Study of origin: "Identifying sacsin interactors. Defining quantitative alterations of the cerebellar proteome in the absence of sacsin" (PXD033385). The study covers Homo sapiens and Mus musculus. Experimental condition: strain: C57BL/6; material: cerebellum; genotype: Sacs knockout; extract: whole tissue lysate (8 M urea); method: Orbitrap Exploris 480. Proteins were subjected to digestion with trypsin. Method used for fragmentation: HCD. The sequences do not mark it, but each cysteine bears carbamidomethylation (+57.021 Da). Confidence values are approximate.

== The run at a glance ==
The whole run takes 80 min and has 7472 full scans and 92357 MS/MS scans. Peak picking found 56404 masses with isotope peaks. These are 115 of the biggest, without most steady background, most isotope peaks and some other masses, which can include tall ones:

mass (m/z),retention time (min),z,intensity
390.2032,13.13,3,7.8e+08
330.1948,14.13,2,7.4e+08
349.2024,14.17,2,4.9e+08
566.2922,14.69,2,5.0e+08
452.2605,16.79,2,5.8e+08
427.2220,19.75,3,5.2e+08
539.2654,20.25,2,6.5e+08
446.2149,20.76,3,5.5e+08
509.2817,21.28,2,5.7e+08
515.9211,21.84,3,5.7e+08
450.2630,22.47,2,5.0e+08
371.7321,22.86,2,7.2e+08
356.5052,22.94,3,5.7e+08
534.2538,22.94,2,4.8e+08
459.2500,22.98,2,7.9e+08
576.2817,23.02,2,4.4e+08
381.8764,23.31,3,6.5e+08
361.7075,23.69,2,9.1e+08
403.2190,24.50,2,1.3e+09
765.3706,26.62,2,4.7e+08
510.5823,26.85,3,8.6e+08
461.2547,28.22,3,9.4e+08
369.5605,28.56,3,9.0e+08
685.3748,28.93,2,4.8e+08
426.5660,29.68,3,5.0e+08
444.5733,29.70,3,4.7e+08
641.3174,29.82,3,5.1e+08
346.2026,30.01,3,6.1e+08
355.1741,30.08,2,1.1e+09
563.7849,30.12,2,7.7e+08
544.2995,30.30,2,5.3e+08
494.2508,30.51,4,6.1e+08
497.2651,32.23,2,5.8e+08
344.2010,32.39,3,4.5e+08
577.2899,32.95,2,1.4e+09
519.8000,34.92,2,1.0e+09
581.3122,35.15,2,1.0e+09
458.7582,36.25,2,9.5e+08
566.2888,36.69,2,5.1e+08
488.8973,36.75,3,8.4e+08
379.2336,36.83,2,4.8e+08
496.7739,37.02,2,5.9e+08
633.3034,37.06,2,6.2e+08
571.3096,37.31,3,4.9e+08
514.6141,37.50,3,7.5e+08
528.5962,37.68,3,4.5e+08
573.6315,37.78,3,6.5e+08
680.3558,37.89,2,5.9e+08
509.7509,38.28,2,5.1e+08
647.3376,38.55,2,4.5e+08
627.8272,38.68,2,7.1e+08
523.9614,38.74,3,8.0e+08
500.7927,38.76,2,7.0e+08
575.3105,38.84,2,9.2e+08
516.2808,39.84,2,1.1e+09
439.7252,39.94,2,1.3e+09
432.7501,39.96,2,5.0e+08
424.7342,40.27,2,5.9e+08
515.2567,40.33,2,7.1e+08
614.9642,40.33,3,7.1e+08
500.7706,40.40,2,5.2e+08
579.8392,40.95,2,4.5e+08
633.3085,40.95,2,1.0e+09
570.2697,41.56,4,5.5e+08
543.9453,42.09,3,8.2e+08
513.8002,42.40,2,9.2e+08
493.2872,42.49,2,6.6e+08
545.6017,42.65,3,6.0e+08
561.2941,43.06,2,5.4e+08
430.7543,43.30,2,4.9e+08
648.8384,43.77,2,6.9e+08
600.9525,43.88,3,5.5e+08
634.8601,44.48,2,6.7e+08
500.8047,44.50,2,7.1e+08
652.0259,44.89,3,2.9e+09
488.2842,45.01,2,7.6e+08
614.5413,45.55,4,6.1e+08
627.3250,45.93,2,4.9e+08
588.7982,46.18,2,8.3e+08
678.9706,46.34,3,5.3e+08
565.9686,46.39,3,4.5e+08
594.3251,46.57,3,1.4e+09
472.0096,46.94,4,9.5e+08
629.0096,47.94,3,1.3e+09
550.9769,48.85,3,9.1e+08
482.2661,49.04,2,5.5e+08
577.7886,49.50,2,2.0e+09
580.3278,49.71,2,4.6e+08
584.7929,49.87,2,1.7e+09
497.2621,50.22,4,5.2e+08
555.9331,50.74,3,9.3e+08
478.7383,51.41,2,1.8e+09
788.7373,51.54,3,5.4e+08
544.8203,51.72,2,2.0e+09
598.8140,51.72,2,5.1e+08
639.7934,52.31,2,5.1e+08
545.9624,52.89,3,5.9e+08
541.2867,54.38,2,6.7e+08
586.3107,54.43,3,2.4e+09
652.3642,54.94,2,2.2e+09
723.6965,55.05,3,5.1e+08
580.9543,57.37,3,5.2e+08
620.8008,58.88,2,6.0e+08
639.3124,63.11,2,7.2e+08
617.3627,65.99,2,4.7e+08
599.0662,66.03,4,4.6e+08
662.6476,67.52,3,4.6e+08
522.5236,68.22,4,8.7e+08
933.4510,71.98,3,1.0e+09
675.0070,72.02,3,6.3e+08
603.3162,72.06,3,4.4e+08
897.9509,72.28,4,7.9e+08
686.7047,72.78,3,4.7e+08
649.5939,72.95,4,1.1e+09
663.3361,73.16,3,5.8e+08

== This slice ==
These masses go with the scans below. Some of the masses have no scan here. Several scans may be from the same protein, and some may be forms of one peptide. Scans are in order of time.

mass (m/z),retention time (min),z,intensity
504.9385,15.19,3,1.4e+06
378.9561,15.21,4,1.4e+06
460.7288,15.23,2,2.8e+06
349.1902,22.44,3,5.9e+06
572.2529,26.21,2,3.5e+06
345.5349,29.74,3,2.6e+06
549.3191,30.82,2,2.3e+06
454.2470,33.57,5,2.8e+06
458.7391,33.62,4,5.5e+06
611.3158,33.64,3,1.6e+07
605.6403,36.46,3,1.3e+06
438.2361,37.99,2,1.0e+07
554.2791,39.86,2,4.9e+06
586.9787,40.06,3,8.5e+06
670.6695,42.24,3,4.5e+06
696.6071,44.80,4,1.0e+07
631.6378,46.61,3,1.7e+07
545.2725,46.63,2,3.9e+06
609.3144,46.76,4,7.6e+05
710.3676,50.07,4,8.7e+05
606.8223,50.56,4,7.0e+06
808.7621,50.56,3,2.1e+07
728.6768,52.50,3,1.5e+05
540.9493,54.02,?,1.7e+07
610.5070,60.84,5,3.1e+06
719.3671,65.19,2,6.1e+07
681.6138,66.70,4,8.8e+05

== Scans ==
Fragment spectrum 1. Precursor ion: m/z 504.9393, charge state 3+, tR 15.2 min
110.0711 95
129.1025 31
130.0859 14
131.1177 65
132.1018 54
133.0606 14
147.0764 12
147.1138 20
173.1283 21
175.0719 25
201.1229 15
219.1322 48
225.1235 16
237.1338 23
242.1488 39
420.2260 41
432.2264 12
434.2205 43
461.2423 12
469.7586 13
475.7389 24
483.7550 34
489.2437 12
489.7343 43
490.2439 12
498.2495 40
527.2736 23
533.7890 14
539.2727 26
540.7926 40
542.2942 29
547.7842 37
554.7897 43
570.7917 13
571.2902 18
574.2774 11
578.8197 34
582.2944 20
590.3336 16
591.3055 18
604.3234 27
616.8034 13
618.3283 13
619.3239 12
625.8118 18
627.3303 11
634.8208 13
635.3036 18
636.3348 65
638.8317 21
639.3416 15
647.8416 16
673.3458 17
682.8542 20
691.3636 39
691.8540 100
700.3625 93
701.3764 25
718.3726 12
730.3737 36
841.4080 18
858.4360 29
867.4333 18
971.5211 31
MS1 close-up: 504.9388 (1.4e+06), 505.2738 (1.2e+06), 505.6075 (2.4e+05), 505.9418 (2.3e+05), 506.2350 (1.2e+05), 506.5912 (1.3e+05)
Labelled peaks: y1 (132.1018) | y2 (219.1322) | y5 (542.2942) | y10^2 (578.8197) | y11^2 (636.3348) | y12^2 (700.3625) | b2 (242.1488) | b8 (971.5211) | b9^2 (554.7897) | b10^2 (604.3234) | b11^2 (647.8416) | b12^2 (691.3636) | y2-H2O (201.1229) | y11-H2O^2 (627.3303) | y12-NH3^2 (691.8540) | b2-NH3 (225.1235) | b11-H2O^2 (638.8317) | b12-NH3^2 (682.8542) | int SS-CO (147.0764) | int SS (175.0719) | int HV (237.1338) | imm. H (110.0711)
Candidate peptides:
1. IQDAHRLHHVSSL (prob. 99%)
Protein: WD repeat-containing protein 1 (Wdr1, O88342)

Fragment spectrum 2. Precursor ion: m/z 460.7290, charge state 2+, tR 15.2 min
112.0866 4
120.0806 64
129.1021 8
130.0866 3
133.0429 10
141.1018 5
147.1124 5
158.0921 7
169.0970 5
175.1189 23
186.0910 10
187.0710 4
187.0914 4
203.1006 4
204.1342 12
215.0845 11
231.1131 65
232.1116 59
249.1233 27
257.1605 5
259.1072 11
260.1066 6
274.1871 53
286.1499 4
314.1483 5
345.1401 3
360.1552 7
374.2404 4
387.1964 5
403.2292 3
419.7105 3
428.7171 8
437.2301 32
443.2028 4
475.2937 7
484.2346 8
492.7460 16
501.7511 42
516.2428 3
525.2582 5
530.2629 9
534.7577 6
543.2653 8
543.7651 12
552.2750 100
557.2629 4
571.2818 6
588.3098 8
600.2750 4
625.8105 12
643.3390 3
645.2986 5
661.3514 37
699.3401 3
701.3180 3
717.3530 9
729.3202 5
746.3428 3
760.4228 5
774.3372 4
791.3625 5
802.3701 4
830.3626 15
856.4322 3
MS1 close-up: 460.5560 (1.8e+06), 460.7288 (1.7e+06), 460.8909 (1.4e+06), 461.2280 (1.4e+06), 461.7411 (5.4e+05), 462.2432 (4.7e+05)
Labelled peaks: y1 (147.1124) | y2 (204.1342) | y4 (374.2404) | y5 (475.2937) | y7 (661.3514) | y8 (760.4228) | b2 (260.1066) | b8 (774.3372) | y1-H2O (129.1021) | y1-NH3 (130.0866) | y7-H2O (643.3390) | a1 (133.0429) | a2 (232.1116)
Candidate peptides:
1. CVGETGLGK (prob. 65%)
2. CVGETGIGK (prob. 20%)
The sequence fits with Ile and with Leu.
Protein: Septin-11 (Septin11, Q8C1B7) (or a close relative)

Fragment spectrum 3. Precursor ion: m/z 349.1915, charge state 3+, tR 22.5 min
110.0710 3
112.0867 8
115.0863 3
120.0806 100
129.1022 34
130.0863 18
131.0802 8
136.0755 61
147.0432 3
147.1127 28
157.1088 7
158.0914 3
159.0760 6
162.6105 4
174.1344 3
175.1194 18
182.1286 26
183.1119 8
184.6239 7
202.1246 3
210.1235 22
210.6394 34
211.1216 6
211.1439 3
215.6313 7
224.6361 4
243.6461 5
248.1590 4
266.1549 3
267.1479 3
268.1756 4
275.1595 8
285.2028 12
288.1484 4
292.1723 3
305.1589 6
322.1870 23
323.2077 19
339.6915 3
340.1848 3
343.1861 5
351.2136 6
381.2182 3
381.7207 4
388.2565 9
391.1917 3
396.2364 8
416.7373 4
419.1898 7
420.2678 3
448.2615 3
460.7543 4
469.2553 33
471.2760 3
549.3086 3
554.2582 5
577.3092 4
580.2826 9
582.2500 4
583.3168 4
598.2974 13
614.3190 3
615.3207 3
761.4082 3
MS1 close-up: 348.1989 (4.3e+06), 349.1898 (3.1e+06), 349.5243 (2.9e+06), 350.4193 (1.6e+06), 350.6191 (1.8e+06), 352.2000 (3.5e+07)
Labelled peaks: y1 (175.1194) | y2 (322.1870) | y3 (469.2553) | y4 (598.2974) | b2 (285.2028) | b3 (448.2615) | b3^2 (224.6361) | b4 (577.3092) | y1-H2O (157.1088) | y1-NH3 (158.0914) | y2-NH3 (305.1589) | y4-H2O (580.2826) | b2-NH3 (268.1756) | b3-H2O^2 (215.6313) | a3 (420.2678) | prec-H2O^3 (343.1861) | imm. R-NH3 (112.0867) | imm. F (120.0806) | imm. Y (136.0755)
Candidate peptides:
1. RKYEFFR (prob. 99%)
Protein: E3 ubiquitin-protein ligase NEDD4 (Nedd4, P46935)

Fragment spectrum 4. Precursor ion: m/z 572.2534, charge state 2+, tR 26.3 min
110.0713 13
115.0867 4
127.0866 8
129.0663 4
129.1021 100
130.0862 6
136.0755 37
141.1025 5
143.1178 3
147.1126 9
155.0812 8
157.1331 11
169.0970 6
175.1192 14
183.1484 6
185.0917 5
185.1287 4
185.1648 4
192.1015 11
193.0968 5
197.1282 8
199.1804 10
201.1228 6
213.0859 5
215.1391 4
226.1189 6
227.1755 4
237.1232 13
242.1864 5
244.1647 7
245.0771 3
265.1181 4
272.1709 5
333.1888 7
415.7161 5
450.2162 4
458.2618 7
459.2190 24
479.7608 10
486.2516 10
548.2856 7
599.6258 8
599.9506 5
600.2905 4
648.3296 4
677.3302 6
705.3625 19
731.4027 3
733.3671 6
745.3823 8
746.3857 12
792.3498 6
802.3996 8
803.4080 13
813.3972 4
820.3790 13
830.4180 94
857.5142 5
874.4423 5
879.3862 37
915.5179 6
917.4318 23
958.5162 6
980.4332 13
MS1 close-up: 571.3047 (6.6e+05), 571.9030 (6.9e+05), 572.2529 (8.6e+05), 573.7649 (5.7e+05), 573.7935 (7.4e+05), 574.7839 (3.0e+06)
Labelled peaks: y1 (175.1192) | y4 (548.2856) | y5 (677.3302) | y6 (792.3498) | y7 (879.3862) | y8 (980.4332) | b2 (265.1181) | a2 (237.1232) | imm. Y (136.0755)
Candidate peptides:
1. YTSDEMLER (prob. 99%)
Protein: Actin-binding LIM protein 3 (Ablim3, Q69ZX8)

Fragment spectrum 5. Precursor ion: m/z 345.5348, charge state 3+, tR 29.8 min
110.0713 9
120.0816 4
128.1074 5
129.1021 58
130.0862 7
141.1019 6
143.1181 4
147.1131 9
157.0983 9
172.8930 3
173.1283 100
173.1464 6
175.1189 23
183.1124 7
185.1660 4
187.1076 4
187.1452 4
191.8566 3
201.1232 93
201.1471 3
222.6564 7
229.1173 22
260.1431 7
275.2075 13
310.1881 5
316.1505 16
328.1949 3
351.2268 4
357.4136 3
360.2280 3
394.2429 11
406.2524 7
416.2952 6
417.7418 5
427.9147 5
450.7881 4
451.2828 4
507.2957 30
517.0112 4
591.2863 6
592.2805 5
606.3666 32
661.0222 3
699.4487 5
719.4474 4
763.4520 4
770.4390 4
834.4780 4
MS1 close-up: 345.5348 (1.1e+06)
Labelled peaks: y1 (147.1131) | y2 (275.2075) | y3 (406.2524) | y4 (507.2957) | y5 (606.3666) | y6 (719.4474) | y6^2 (360.2280) | y7 (834.4780) | y7^2 (417.7418) | b2 (201.1232) | b3 (316.1505) | y1-H2O (129.1021) | y1-NH3 (130.0862) | y6-H2O^2 (351.2268) | b2-H2O (183.1124) | a2 (173.1283) | int LD (229.1173) | int MK (260.1431)
Candidate peptides:
1. SLDLVTMKK (prob. 99%)
Protein: Septin-11 (Septin11, Q8C1B7) (or a close relative)

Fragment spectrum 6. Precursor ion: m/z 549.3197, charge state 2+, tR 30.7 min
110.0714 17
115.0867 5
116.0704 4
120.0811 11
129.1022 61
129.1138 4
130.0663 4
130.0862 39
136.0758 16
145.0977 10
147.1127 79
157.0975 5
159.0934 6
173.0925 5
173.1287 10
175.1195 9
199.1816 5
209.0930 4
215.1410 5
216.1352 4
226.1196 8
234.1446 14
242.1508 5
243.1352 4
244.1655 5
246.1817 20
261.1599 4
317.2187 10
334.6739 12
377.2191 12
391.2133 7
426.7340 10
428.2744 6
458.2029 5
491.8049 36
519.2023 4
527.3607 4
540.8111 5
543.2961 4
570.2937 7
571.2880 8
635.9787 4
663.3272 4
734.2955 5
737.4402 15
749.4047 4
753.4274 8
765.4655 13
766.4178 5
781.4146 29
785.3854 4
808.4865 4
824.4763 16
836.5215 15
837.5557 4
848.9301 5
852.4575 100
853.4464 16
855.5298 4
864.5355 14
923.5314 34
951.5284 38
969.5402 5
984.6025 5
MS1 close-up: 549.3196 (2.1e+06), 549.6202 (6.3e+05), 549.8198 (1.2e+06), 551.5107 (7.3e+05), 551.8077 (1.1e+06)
Labelled peaks: y1 (147.1127) | y2 (246.1817) | y3 (317.2187) | y5 (527.3607) | y9^2 (491.8049) | b4 (458.2029) | b5 (571.2880) | b6^2 (334.6739) | b7 (781.4146) | b7^2 (391.2133) | b8 (852.4575) | b8^2 (426.7340) | b9 (951.5284) | y1-H2O (129.1022) | y1-NH3 (130.0862) | a7 (753.4274) | a9 (923.5314) | prec-NH3^2 (540.8111) | imm. R (129.1138)
Candidate peptides:
1. DGERLPLAVK (prob. 99%)
Protein: Coatomer subunit beta' (Copb2, O55029)

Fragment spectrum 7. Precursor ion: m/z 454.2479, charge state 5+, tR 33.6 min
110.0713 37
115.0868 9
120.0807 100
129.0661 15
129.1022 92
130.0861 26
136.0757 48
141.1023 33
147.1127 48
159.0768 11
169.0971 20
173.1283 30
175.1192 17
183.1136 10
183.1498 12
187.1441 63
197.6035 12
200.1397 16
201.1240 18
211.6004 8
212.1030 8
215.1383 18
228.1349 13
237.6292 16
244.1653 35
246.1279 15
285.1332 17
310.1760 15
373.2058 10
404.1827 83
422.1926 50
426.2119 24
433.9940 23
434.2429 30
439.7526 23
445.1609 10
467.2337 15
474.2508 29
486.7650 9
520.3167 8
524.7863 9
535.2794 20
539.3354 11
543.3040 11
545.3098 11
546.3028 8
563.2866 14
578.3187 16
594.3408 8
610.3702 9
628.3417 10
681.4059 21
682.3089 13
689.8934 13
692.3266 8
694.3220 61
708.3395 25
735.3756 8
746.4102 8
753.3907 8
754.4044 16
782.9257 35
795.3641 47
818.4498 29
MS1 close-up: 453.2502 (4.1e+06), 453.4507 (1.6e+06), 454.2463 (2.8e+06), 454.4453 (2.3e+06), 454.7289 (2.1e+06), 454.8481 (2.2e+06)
Labelled peaks: y1 (147.1127) | y2 (310.1760) | y4 (520.3167) | y11^2 (689.8934) | y12^2 (754.4044) | y13^2 (782.9257) | y14^2 (818.4498) | y15^3 (578.3187) | b2 (285.1332) | b3 (422.1926) | b3^2 (211.6004) | b4 (535.2794) | y1-H2O (129.1022) | y1-NH3 (130.0861) | b3-H2O (404.1827) | imm. H (110.0713) | imm. F (120.0807) | imm. Y (136.0757)
Candidate peptides:
1. HFHIPAGESNIYRKPPIYK (prob. 99%)
Protein: Actin-binding LIM protein 3 (Ablim3, Q69ZX8)

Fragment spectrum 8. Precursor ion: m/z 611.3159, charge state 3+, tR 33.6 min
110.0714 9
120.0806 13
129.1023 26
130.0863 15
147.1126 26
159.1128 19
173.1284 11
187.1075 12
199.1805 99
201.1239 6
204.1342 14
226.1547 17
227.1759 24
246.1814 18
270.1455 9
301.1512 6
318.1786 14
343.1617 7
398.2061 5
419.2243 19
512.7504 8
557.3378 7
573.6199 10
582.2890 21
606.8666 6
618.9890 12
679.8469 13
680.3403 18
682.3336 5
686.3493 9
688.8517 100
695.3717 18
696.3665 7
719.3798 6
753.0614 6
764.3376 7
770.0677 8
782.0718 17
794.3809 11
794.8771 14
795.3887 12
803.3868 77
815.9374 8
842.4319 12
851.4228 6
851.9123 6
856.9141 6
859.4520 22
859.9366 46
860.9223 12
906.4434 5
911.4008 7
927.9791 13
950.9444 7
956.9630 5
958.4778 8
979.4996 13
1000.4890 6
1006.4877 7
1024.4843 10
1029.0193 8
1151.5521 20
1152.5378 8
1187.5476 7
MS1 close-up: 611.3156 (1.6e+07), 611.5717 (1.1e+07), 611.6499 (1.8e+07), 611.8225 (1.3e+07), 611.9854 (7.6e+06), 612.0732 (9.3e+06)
Labelled peaks: y1 (147.1126) | y2 (204.1342) | y3 (318.1786) | y4 (419.2243) | y5 (582.2890) | y6 (695.3717) | y8 (979.4996) | y10 (1151.5521) | y12^2 (688.8517) | y15^2 (803.3868) | y16^2 (859.9366) | y16^3 (573.6199) | b2 (227.1759) | y1-H2O (129.1023) | y1-NH3 (130.0863) | y2-NH3 (187.1075) | y3-NH3 (301.1512) | y12-H2O^2 (679.8469) | y12-NH3^2 (680.3403) | y15-H2O^2 (794.3809) | y15-NH3^2 (794.8771) | y16-NH3^2 (851.4228) | a2 (199.1805) | int PK (226.1547) | int LGGD (343.1617) | int GDPK (398.2061) | int PKGDHF (682.3336) | imm. H (110.0714) | imm. F (120.0806)
Candidate peptides:
1. ILGGDPKGDHFLYTNGK (prob. 99%)
Protein: WD repeat-containing protein 1 (Wdr1, O88342)

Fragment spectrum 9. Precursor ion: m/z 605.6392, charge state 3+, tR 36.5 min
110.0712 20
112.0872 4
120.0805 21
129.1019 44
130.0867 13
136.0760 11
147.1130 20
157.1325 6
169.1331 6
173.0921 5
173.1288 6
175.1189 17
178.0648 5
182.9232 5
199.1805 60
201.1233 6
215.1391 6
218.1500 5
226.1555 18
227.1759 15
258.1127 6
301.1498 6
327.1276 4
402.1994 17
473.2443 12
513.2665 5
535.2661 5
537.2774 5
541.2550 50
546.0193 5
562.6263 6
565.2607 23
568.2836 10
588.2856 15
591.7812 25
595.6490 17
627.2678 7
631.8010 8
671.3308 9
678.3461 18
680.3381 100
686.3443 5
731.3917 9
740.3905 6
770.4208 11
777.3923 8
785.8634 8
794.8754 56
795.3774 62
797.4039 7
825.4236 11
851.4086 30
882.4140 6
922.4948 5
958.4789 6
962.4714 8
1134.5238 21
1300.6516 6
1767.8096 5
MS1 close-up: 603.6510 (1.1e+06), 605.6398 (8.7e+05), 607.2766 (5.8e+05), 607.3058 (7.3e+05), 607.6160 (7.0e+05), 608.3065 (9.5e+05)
Against scan 8, the neutral mass is about 17.03 Da lighter. The peaks in common include that scan's b2 and y1. Moved by the same mass: scan 8's y3 to 301.1498, y4 to 402.1994, y5 to 565.2607, y6 to 678.3461, y8 to 962.4714.
Labelled peaks: y1 (147.1130) | y3 (301.1498) | y4 (402.1994) | y5 (565.2607) | y6 (678.3461) | y7 (825.4236) | y8 (962.4714) | y10 (1134.5238) | y12^2 (680.3381) | y15^2 (794.8754) | y16^2 (851.4086) | b2 (227.1759) | y1-H2O (129.1019) | y1-NH3 (130.0867) | y12-H2O^2 (671.3308) | y15-H2O^2 (785.8634) | a2 (199.1805) | int PK (226.1555) | int GGDP (327.1276) | int PKGDH (535.2661) | imm. H (110.0712) | imm. F (120.0805) | imm. Y (136.0760) | y15^2 isotope (795.3774)
Candidate peptides:
1. ILGGDPKGDHFLYTN[Ammonia-loss]GK (prob. 70%)
Protein: WD repeat-containing protein 1 (Wdr1, O88342), if the peptide is right

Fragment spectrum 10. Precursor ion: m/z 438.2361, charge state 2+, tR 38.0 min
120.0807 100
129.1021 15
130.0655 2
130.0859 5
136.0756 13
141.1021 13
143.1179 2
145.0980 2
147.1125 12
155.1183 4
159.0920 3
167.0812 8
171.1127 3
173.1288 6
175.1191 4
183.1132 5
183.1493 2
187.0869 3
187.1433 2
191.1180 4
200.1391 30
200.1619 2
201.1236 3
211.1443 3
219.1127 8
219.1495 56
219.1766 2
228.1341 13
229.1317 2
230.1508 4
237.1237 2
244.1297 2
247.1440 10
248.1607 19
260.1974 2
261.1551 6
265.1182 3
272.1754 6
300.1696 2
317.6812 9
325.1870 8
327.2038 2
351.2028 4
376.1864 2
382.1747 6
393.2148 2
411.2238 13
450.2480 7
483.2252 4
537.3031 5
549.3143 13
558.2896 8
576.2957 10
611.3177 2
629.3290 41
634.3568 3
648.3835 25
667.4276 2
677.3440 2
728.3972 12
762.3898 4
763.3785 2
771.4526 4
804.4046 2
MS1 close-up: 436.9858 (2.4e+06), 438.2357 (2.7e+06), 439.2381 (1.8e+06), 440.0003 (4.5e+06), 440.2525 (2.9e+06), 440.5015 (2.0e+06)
Labelled peaks: y1 (147.1125) | y2 (248.1607) | y3 (411.2238) | y4 (558.2896) | y5 (629.3290) | y6 (728.3972) | b2 (247.1440) | y1-H2O (129.1021) | y1-NH3 (130.0859) | y2-H2O (230.1508) | y3-H2O (393.2148) | y5-H2O (611.3177) | b2-H2O (229.1317) | b3-H2O (300.1696) | a2 (219.1495) | int VA-CO (143.1179) | int VA (171.1127) | int AF-CO (191.1180) | int AF (219.1127) | int YT-CO (237.1237) | int YT (265.1182) | int AFY (382.1747) | int AFYT (483.2252) | imm. F (120.0807) | imm. Y (136.0756)
Candidate peptides:
1. FVAFYTK (prob. 99%)
Protein: Apoptosis-inducing factor 3 (Aifm3, Q3TY86)

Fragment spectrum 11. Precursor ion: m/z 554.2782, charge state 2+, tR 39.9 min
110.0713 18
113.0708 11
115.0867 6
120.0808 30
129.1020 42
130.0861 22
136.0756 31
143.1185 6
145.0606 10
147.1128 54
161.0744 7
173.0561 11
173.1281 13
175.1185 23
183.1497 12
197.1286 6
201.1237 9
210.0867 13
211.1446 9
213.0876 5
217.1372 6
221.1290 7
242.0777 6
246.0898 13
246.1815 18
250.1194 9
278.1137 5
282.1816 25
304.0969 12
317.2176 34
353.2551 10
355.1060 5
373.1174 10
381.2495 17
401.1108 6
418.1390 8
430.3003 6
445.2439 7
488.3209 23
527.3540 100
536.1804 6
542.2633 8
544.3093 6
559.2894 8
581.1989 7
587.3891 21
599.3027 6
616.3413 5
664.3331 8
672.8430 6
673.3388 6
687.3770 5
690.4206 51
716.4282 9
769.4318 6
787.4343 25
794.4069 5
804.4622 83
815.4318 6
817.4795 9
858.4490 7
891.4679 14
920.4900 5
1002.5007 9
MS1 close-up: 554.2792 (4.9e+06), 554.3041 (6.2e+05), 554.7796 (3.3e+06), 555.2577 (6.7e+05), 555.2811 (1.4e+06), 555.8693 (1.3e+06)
Labelled peaks: y1 (147.1128) | y2 (246.1815) | y3 (317.2176) | y4 (430.3003) | y5 (527.3540) | y6 (690.4206) | y7 (804.4622) | b2 (173.0561) | b3 (304.0969) | b4 (418.1390) | b5 (581.1989) | y1-H2O (129.1020) | y1-NH3 (130.0861) | y7-NH3 (787.4343) | b4-NH3 (401.1108) | a2 (145.0606) | int PI-CO (183.1497) | int PI (211.1446) | int MN (246.0898) | int NY-CO (250.1194) | int NY (278.1137) | int PIA (282.1816) | int PIAV (381.2495) | int YPIA (445.2439) | imm. Y (136.0756)
Candidate peptides:
1. DGMNYPIAVK (prob. 99%)
Protein: L-2-hydroxyglutarate dehydrogenase, mitochondrial (L2hgdh, Q91YP0)

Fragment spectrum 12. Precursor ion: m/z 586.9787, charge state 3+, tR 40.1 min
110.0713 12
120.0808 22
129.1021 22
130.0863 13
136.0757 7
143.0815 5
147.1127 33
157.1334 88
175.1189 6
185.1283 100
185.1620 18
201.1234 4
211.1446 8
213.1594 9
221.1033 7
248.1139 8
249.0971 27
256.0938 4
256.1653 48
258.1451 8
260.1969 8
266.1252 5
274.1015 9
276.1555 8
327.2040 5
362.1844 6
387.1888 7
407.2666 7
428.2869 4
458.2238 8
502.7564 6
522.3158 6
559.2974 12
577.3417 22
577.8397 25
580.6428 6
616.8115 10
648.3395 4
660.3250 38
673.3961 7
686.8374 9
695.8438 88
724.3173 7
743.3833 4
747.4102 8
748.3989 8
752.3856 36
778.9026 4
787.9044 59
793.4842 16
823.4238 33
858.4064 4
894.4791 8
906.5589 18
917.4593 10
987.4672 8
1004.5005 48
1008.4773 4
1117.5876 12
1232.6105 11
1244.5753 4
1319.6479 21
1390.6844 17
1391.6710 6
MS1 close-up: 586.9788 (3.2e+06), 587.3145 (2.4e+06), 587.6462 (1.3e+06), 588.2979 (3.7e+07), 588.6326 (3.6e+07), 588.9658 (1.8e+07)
Labelled peaks: y1 (147.1127) | y2 (276.1555) | y5 (673.3961) | y8 (1004.5005) | y8^2 (502.7564) | y9 (1117.5876) | y9^2 (559.2974) | y10 (1232.6105) | y10^2 (616.8115) | y11 (1319.6479) | y11^2 (660.3250) | y12 (1390.6844) | y12^2 (695.8438) | y13^2 (752.3856) | y14^2 (787.9044) | y15^2 (823.4238) | b2 (185.1283) | b3 (256.1653) | y1-H2O (129.1021) | y1-NH3 (130.0863) | y2-H2O (258.1451) | y3-NH3 (387.1888) | y8-NH3 (987.4672) | y12-H2O^2 (686.8374) | y13-H2O^2 (743.3833) | y14-H2O^2 (778.9026) | a2 (157.1334) | int AA (143.0815) | int IS (201.1234) | int ASD-H2O (256.0938) | int ASD (274.1015) | int AALA (327.2040)
Candidate peptides:
1. LAALASDISEDRLQEK (prob. 99%)
Protein: Nuclear pore complex protein Nup133 (Nup133, Q8R0G9)

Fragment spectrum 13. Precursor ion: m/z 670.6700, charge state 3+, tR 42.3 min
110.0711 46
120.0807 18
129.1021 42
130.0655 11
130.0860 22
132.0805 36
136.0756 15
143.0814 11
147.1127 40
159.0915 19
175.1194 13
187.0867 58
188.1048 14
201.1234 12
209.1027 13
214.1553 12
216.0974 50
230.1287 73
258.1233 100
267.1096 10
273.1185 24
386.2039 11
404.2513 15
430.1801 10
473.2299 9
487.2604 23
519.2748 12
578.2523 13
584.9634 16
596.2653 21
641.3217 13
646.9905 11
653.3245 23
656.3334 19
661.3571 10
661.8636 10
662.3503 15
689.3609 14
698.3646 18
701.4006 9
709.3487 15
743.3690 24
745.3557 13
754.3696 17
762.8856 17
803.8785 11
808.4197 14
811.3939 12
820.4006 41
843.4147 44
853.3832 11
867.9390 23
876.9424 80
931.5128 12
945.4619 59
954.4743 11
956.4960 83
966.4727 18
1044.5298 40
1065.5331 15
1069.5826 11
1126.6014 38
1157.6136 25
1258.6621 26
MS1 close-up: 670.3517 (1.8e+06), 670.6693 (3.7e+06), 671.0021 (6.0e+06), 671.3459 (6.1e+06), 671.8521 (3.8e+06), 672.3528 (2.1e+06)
Labelled peaks: y1 (147.1127) | y4 (404.2513) | y5 (519.2748) | y6 (656.3334) | y7 (743.3690) | y9 (945.4619) | y9^2 (473.2299) | y10 (1044.5298) | y11 (1157.6136) | y12 (1258.6621) | y13^2 (698.3646) | y14^2 (762.8856) | y15^2 (820.4006) | y16^2 (876.9424) | y16^3 (584.9634) | y17^3 (646.9905) | b2 (258.1233) | b7 (853.3832) | b8 (966.4727) | b9 (1065.5331) | b14^2 (803.8785) | y1-H2O (129.1021) | y1-NH3 (130.0860) | y13-H2O^2 (689.3609) | y14-NH3^2 (754.3696) | y15-H2O^2 (811.3939) | y16-H2O^2 (867.9390) | a2 (230.1287) | int VT (201.1234) | int EH (267.1096) | imm. H (110.0711) | imm. W (159.0915)
Candidate peptides:
1. AWLDEHTLVTTSHDASVK (prob. 99%)
Protein: WD repeat-containing protein 1 (Wdr1, O88342)

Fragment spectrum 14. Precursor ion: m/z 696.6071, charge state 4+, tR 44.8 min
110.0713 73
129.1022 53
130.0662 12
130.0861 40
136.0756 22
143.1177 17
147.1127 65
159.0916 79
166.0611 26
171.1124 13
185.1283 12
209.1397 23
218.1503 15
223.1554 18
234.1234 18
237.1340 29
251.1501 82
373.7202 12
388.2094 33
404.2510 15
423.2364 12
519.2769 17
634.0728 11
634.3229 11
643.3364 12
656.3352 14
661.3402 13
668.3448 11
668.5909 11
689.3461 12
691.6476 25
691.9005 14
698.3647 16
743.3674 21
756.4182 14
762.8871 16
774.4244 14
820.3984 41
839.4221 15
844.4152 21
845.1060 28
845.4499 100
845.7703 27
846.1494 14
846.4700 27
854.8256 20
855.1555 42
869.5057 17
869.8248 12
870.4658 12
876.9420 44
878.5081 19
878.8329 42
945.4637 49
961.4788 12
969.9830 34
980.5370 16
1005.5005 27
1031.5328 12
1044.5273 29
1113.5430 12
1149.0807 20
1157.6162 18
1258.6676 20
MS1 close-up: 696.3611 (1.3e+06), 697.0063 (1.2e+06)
Relative to scan 13, this peptide measures about 773.41 Da heavier. Recurring here: that scan's y9, y10, y11, y12, y13^2, y14^2, y15^2 and y16^2. Shifted by that mass: that scan's b2 to 1031.5328 (b9 here).
Labelled peaks: y1 (147.1127) | y4 (404.2510) | y5 (519.2769) | y6 (656.3352) | y7 (743.3674) | y8 (844.4152) | y9 (945.4637) | y10 (1044.5273) | y11 (1157.6162) | y12 (1258.6676) | y13^2 (698.3647) | y14^2 (762.8871) | y15^2 (820.3984) | y16^2 (876.9420) | y17^2 (969.9830) | y18^2 (1005.5005) | y21^2 (1149.0807) | y23^4 (634.0728) | b2 (251.1501) | b3 (388.2094) | b6 (661.3402) | b7 (774.4244) | b8^2 (423.2364) | b9 (1031.5328) | y1-H2O (129.1022) | y1-NH3 (130.0861) | b6-H2O (643.3364) | b7-H2O (756.4182) | a2 (223.1554) | int LA (185.1283) | int HV-CO (209.1397) | int HV (237.1340) | imm. H (110.0713) | imm. W (159.0916) | y23^4 isotope (634.3229)
Candidate peptides:
1. LHHVSSLAWLDEHTLVTTSHDASVK (prob. 99%)
Protein: WD repeat-containing protein 1 (Wdr1, O88342)

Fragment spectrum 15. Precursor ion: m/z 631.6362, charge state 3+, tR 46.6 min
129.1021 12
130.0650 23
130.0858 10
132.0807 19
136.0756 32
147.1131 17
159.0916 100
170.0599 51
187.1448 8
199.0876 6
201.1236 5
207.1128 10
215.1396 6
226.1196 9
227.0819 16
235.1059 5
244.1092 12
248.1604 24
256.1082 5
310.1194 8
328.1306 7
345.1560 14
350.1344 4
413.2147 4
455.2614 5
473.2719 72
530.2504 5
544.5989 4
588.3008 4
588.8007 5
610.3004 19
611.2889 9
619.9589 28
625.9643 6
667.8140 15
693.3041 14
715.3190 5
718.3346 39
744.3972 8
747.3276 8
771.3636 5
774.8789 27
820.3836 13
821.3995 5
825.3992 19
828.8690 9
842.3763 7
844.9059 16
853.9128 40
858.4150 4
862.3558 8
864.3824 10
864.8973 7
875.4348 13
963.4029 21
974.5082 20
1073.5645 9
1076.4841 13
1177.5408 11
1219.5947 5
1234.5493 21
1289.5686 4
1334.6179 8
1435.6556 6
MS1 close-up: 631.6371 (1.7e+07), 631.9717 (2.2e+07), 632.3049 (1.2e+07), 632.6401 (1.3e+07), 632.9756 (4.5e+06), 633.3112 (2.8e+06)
Labelled peaks: y1 (147.1131) | y2 (248.1604) | y10 (1219.5947) | y10^2 (610.3004) | y11 (1334.6179) | y11^2 (667.8140) | y12 (1435.6556) | y12^2 (718.3346) | y13^2 (774.8789) | y14^2 (825.3992) | y15^2 (853.9128) | b2 (244.1092) | b3 (345.1560) | y1-H2O (129.1021) | y1-NH3 (130.0858) | y15-H2O^2 (844.9059) | b15-H2O^2 (864.8973) | prec-NH3^3 (625.9643) | imm. W (159.0916)
Candidate peptides:
1. WGTLTDCVVMRDPNTK (prob. 99%)
Protein: Heterogeneous nuclear ribonucleoprotein A1 (Hnrnpa1, P49312) (or a close relative)

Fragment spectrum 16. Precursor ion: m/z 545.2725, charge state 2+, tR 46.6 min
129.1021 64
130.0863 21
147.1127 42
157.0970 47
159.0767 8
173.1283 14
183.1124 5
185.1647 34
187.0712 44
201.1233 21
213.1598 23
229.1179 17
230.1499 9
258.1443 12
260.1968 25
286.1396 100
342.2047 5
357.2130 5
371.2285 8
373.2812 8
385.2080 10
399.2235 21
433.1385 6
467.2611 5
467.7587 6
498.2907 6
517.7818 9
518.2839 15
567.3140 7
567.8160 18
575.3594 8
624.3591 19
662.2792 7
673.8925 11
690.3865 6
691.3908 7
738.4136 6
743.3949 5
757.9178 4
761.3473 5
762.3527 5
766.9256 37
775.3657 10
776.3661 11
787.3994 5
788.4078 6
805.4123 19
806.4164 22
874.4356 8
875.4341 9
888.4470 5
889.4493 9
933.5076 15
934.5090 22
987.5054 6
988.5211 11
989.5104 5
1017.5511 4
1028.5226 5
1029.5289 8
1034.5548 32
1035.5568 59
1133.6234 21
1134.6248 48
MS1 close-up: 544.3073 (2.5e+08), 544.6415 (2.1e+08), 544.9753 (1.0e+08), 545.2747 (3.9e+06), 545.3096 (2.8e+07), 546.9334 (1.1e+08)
Labelled peaks: no ion series assigned
Candidate peptides: unassigned

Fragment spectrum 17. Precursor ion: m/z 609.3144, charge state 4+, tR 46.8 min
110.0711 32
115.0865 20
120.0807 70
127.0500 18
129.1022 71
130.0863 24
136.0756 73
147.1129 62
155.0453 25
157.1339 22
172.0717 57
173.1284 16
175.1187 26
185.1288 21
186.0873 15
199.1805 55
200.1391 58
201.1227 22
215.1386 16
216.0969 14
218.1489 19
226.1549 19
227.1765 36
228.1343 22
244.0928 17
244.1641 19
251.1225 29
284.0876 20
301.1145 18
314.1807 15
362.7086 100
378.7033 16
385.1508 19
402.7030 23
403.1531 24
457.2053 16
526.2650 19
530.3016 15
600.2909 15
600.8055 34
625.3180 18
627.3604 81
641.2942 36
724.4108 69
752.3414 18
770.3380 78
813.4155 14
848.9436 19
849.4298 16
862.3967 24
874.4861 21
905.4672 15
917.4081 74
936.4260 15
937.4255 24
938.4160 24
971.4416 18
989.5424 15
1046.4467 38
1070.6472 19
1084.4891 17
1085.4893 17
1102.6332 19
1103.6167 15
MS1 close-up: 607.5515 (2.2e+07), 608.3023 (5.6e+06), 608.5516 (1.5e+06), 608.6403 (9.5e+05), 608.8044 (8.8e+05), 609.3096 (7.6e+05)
Labelled peaks: y1 (147.1129) | y2 (218.1489) | y14^2 (813.4155) | y15^2 (848.9436) | y16^2 (905.4672) | y18^2 (989.5424) | b2 (228.1343) | b4 (457.2053) | y1-H2O (129.1022) | y1-NH3 (130.0863) | y2-NH3 (201.1227) | a2 (200.1391) | imm. H (110.0711) | imm. Y (136.0756)
Candidate peptides:
1. NIDNPAIADIYTEH[Oxidation]AHQVVVAK (prob. 25%)
2. NIDNPALADIYTEHAH[Oxidation]QVVVAK (prob. 5%)
3. NIDNPALADIYTEH[Oxidation]AHQVVVAK (prob. 5%)
Protein: WD repeat-containing protein 1 (Wdr1, O88342), if the peptide is right

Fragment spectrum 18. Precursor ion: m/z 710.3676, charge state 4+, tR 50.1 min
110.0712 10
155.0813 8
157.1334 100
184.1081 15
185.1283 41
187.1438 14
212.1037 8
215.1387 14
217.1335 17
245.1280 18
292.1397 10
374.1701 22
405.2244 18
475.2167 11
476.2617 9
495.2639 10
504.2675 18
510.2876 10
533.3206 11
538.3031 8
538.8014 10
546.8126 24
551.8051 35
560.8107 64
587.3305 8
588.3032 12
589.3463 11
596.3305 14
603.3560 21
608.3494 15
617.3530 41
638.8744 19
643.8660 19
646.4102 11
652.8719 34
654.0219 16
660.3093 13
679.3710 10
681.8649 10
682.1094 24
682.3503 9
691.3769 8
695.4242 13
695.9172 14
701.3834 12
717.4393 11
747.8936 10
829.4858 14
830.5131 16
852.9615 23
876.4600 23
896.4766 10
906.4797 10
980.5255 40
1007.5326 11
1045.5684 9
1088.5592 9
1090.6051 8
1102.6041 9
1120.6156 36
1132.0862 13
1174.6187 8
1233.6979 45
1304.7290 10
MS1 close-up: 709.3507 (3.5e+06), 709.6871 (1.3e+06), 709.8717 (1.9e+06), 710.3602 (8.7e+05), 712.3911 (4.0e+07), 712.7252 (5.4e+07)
Labelled peaks: y6 (660.3093) | y12^2 (679.3710) | y13^2 (747.8936) | y15^2 (852.9615) | y16^2 (896.4766) | y18^2 (980.5255) | y18^3 (654.0219) | y20^2 (1088.5592) | y21^2 (1132.0862) | y25^3 (876.4600) | b2 (212.1037) | a2 (184.1081) | imm. H (110.0712)
Candidate peptides:
1. NPPGPISSEPASPLHTIVIRDPDAAMR (prob. 90%)
Protein: SLIT-ROBO Rho GTPase-activating protein 3 (Srgap3, Q812A2)

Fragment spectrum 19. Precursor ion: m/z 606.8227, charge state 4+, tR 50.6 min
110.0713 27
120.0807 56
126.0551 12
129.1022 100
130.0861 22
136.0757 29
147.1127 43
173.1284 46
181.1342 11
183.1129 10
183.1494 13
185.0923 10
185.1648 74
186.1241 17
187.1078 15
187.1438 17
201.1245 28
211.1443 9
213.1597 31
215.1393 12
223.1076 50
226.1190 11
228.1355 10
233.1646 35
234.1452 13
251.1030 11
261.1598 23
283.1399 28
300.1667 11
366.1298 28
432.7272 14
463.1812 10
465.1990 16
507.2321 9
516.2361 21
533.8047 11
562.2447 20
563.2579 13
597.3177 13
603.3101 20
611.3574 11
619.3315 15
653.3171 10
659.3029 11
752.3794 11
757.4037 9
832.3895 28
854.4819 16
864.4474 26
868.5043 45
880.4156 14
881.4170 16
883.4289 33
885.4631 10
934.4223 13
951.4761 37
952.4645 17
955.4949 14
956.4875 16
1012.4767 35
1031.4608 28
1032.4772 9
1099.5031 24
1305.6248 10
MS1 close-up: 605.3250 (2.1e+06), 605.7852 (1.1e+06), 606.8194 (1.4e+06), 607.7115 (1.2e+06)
Labelled peaks: y1 (147.1127) | y6 (603.3101) | y9 (934.4223) | y10 (1031.4608) | y10^2 (516.2361) | b6 (611.3574) | b9 (854.4819) | y1-H2O (129.1022) | y1-NH3 (130.0861) | y2-NH3 (201.1245) | y10-H2O^2 (507.2321)
Candidate peptides:
1. RLVGQGATAVLLDVPDSEGEAQAK (prob. 90%)
Protein: 3-hydroxyacyl-CoA dehydrogenase type-2 (Hsd17b10, A2AFQ2)

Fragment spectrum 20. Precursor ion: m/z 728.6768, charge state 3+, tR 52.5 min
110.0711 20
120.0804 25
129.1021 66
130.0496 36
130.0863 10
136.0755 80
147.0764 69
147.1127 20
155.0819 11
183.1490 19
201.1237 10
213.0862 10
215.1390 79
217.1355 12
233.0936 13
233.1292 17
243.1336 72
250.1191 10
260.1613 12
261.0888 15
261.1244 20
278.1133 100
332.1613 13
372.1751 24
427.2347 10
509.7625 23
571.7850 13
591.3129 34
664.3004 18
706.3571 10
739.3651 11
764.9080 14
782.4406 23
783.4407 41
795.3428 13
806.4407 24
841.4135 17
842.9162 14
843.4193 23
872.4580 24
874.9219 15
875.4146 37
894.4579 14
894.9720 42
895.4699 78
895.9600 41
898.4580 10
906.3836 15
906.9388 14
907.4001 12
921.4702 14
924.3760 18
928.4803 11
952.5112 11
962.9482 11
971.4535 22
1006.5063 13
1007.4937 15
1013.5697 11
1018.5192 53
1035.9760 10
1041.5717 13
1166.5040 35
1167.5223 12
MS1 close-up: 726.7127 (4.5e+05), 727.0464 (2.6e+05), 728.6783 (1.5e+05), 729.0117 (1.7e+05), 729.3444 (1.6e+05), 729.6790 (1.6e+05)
Labelled peaks: y1 (147.0764) | y2 (260.1613) | y5 (591.3129) | y7 (806.4407) | y8 (921.4702) | y9 (1018.5192) | y9^2 (509.7625) | y13^2 (739.3651) | y15^2 (841.4135) | y16^2 (906.9388) | y17^2 (971.4535) | y18^2 (1035.9760) | b2 (243.1336) | b3 (372.1751) | b10 (1166.5040) | b17^2 (962.9482) | y1-NH3 (130.0496) | a2 (215.1390) | int PFS (332.1613) | imm. F (120.0804)
Candidate peptides:
1. LEEMGFKDTDPDSKPFSLQ (prob. 99%)
Protein: Septin-11 (Septin11, Q8C1B7) (or a close relative)

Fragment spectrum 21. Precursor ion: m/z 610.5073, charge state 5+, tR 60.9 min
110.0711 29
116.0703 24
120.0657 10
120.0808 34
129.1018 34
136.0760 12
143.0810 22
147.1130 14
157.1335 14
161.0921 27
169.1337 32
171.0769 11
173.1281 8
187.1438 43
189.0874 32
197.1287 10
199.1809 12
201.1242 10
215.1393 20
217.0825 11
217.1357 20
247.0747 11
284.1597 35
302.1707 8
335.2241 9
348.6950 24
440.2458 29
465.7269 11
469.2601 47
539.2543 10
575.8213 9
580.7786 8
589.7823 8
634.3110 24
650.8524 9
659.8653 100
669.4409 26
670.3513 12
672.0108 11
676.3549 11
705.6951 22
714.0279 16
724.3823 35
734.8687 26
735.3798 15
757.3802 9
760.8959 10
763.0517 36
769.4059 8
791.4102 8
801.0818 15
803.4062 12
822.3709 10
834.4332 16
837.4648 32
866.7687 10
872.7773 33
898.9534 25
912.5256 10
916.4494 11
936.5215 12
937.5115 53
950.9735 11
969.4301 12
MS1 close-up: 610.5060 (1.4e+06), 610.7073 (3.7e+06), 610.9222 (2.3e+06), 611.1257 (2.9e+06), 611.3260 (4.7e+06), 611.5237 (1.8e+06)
Labelled peaks: y1 (147.1130) | y6 (669.4409) | y6^2 (335.2241) | y8 (912.5256) | y10^2 (575.8213) | y12^2 (659.8653) | y12^3 (440.2458) | y14^2 (760.8959) | y16^2 (898.9534) | y19^3 (714.0279) | y20^3 (763.0517) | y22^3 (834.4332) | y23^3 (872.7773) | y24^3 (916.4494) | b2 (189.0874) | b3 (302.1707) | y1-H2O (129.1018) | y12-H2O^2 (650.8524) | b2-H2O (171.0769) | b3-H2O (284.1597) | a2 (161.0921) | int TL-CO (187.1438) | int TL-H2O (197.1287) | int TL (215.1393) | int DT (217.0825) | int MD (247.0747) | imm. H (110.0711) | imm. F (120.0808)
Candidate peptides:
1. STLMDTLFNTKFESDPATHNEPGVRLK (prob. 99%)
Protein: Septin-11 (Septin11, Q8C1B7)
Likely co-fragmented peptide: LLSHCLLVTLASHHPADFTPAVHASLDK (5+), giving y6 (670.3513) | b6 (724.3823) | b7 (837.4648) | y9 (937.5115)

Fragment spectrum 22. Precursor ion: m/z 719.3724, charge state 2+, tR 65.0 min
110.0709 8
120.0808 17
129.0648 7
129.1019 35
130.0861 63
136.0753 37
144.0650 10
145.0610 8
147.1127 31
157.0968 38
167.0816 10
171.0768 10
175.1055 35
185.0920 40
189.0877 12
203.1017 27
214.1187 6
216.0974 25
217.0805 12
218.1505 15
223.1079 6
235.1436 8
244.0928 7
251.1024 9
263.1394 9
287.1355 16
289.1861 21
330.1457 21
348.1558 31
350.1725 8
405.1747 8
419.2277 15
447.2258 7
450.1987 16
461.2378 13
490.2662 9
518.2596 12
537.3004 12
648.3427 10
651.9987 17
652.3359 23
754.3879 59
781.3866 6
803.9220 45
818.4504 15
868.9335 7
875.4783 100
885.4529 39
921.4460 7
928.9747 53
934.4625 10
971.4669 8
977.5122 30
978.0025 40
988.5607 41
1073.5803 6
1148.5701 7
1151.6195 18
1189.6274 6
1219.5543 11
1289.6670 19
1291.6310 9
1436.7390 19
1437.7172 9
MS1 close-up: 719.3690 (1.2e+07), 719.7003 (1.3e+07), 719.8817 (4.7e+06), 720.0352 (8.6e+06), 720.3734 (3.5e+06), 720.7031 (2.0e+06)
Labelled peaks: y1 (147.1127) | y5 (648.3427) | y7 (818.4504) | y8 (875.4783) | y9 (988.5607) | y10 (1151.6195) | b2 (145.0610) | b3 (216.0974) | b4 (287.1355) | b5 (450.1987) | b13 (1291.6310) | y1-H2O (129.1019) | y1-NH3 (130.0861) | int AAYI (419.2277) | imm. Y (136.0753)
Candidate peptides:
1. SGAAYIGGICS[Formyl]LLK (prob. 85%)
Protein: Disintegrin and metalloproteinase domain-containing protein 22 (ADAM22, Q9P0K1, Homo sapiens)

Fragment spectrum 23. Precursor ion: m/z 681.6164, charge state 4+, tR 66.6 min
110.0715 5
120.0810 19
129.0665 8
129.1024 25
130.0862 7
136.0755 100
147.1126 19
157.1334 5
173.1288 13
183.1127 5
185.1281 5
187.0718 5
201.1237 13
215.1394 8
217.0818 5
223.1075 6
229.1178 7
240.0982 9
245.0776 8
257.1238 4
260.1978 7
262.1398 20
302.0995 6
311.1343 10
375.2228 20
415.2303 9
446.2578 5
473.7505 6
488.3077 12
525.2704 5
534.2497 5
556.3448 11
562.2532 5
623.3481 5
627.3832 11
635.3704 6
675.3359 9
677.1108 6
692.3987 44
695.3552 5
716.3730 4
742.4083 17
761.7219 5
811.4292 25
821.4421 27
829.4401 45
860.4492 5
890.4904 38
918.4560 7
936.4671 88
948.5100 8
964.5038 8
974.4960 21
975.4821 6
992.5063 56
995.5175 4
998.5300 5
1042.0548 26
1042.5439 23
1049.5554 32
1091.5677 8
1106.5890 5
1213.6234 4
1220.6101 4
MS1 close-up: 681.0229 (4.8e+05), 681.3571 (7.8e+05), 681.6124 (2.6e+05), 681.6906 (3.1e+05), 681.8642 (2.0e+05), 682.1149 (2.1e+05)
Labelled peaks: y1 (147.1126) | y2 (260.1978) | y4 (446.2578) | y15^2 (890.4904) | y17^2 (998.5300) | y18^2 (1042.0548) | y19^2 (1091.5677) | b2 (257.1238) | b8 (829.4401) | y1-H2O (129.1024) | y1-NH3 (130.0862) | b2-NH3 (240.0982) | b3-NH3 (311.1343) | b5-NH3 (525.2704) | b6-H2O (623.3481) | b8-H2O (811.4292) | b16-NH3^2 (918.4560) | prec-H2O^4 (677.1108) | imm. H (110.0715) | imm. F (120.0810)
Candidate peptides:
1. QQALTVSTDPEHRFELALQLGELK (prob. 90%)
Protein: Coatomer subunit beta' (Copb2, O55029)
Likely co-fragmented peptide: KLGGSLADSYLDEGFLLDK (3+), giving y2 (262.1398) | y3 (375.2228) | y4 (488.3077) | b6 (556.3448) | b7 (627.3832) | y6 (692.3987) | b8 (742.4083) | y7 (821.4421) | y8 (936.4671) | b10 (992.5063) | y9 (1049.5554) | b12 (1220.6101)

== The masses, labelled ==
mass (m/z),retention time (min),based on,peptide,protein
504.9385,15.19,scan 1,IQDAHRLHHVSSL,Wdr1
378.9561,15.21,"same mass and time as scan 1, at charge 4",IQDAHRLHHVSSL,Wdr1
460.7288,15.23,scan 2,CVGETGLGK (I or L uncertain),Septin11 (or a close relative)
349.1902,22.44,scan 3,RKYEFFR,Nedd4
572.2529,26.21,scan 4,YTSDEMLER,Ablim3
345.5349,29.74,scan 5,SLDLVTMKK,Septin11 (or a close relative)
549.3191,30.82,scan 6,DGERLPLAVK,Copb2
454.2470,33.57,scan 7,HFHIPAGESNIYRKPPIYK,Ablim3
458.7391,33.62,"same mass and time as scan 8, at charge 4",ILGGDPKGDHFLYTNGK,Wdr1
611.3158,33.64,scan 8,ILGGDPKGDHFLYTNGK,Wdr1
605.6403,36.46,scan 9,ILGGDPKGDHFLYTN[Ammonia-loss]GK (uncertain),"Wdr1, if the peptide is right"
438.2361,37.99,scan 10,FVAFYTK,Aifm3
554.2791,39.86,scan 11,DGMNYPIAVK,L2hgdh
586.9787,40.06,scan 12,LAALASDISEDRLQEK,Nup133
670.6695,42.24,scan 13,AWLDEHTLVTTSHDASVK,Wdr1
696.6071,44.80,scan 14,LHHVSSLAWLDEHTLVTTSHDASVK,Wdr1
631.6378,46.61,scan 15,WGTLTDCVVMRDPNTK,Hnrnpa1 (or a close relative)
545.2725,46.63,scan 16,unknown,-
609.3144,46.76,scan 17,NIDNPAIADIYTEH[Oxidation]AHQVVVAK (only a guess),"Wdr1, if the peptide is right"
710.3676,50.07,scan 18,NPPGPISSEPASPLHTIVIRDPDAAMR,Srgap3
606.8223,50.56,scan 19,RLVGQGATAVLLDVPDSEGEAQAK,Hsd17b10
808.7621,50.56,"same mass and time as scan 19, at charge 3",RLVGQGATAVLLDVPDSEGEAQAK,Hsd17b10
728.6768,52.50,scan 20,LEEMGFKDTDPDSKPFSLQ,Septin11 (or a close relative)
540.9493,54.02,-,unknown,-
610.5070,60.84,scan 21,STLMDTLFNTKFESDPATHNEPGVRLK,Septin11
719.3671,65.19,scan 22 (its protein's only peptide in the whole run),SGAAYIGGICS[Formyl]LLK,ADAM22 (rests on one peptide)
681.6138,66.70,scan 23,QQALTVSTDPEHRFELALQLGELK,Copb2

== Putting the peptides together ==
- Scans 1, 8, 13 and 14: 4 peptides of WD repeat-containing protein 1 (Wdr1, O88342). These scans cover residues 22-38 and 570-600 of its 606 residues. Scans 9 and 17 may belong here too.
- Scans 2, 5, 20 and 21: 4 peptides of Septin-11 (Septin11, Q8C1B7). These scans cover residues 46-81, 163-171 and 302-320 of its 431 residues. 3 of the peptides could also come from a close relative.
- Scans 4 and 7: 2 peptides of Actin-binding LIM protein 3 (Ablim3, Q69ZX8). These scans cover residues 335-343 and 429-447 of its 682 residues.
- Scans 6 and 23: 2 peptides of Coatomer subunit beta' (Copb2, O55029). These scans cover residues 337-346 and 632-655 of its 905 residues.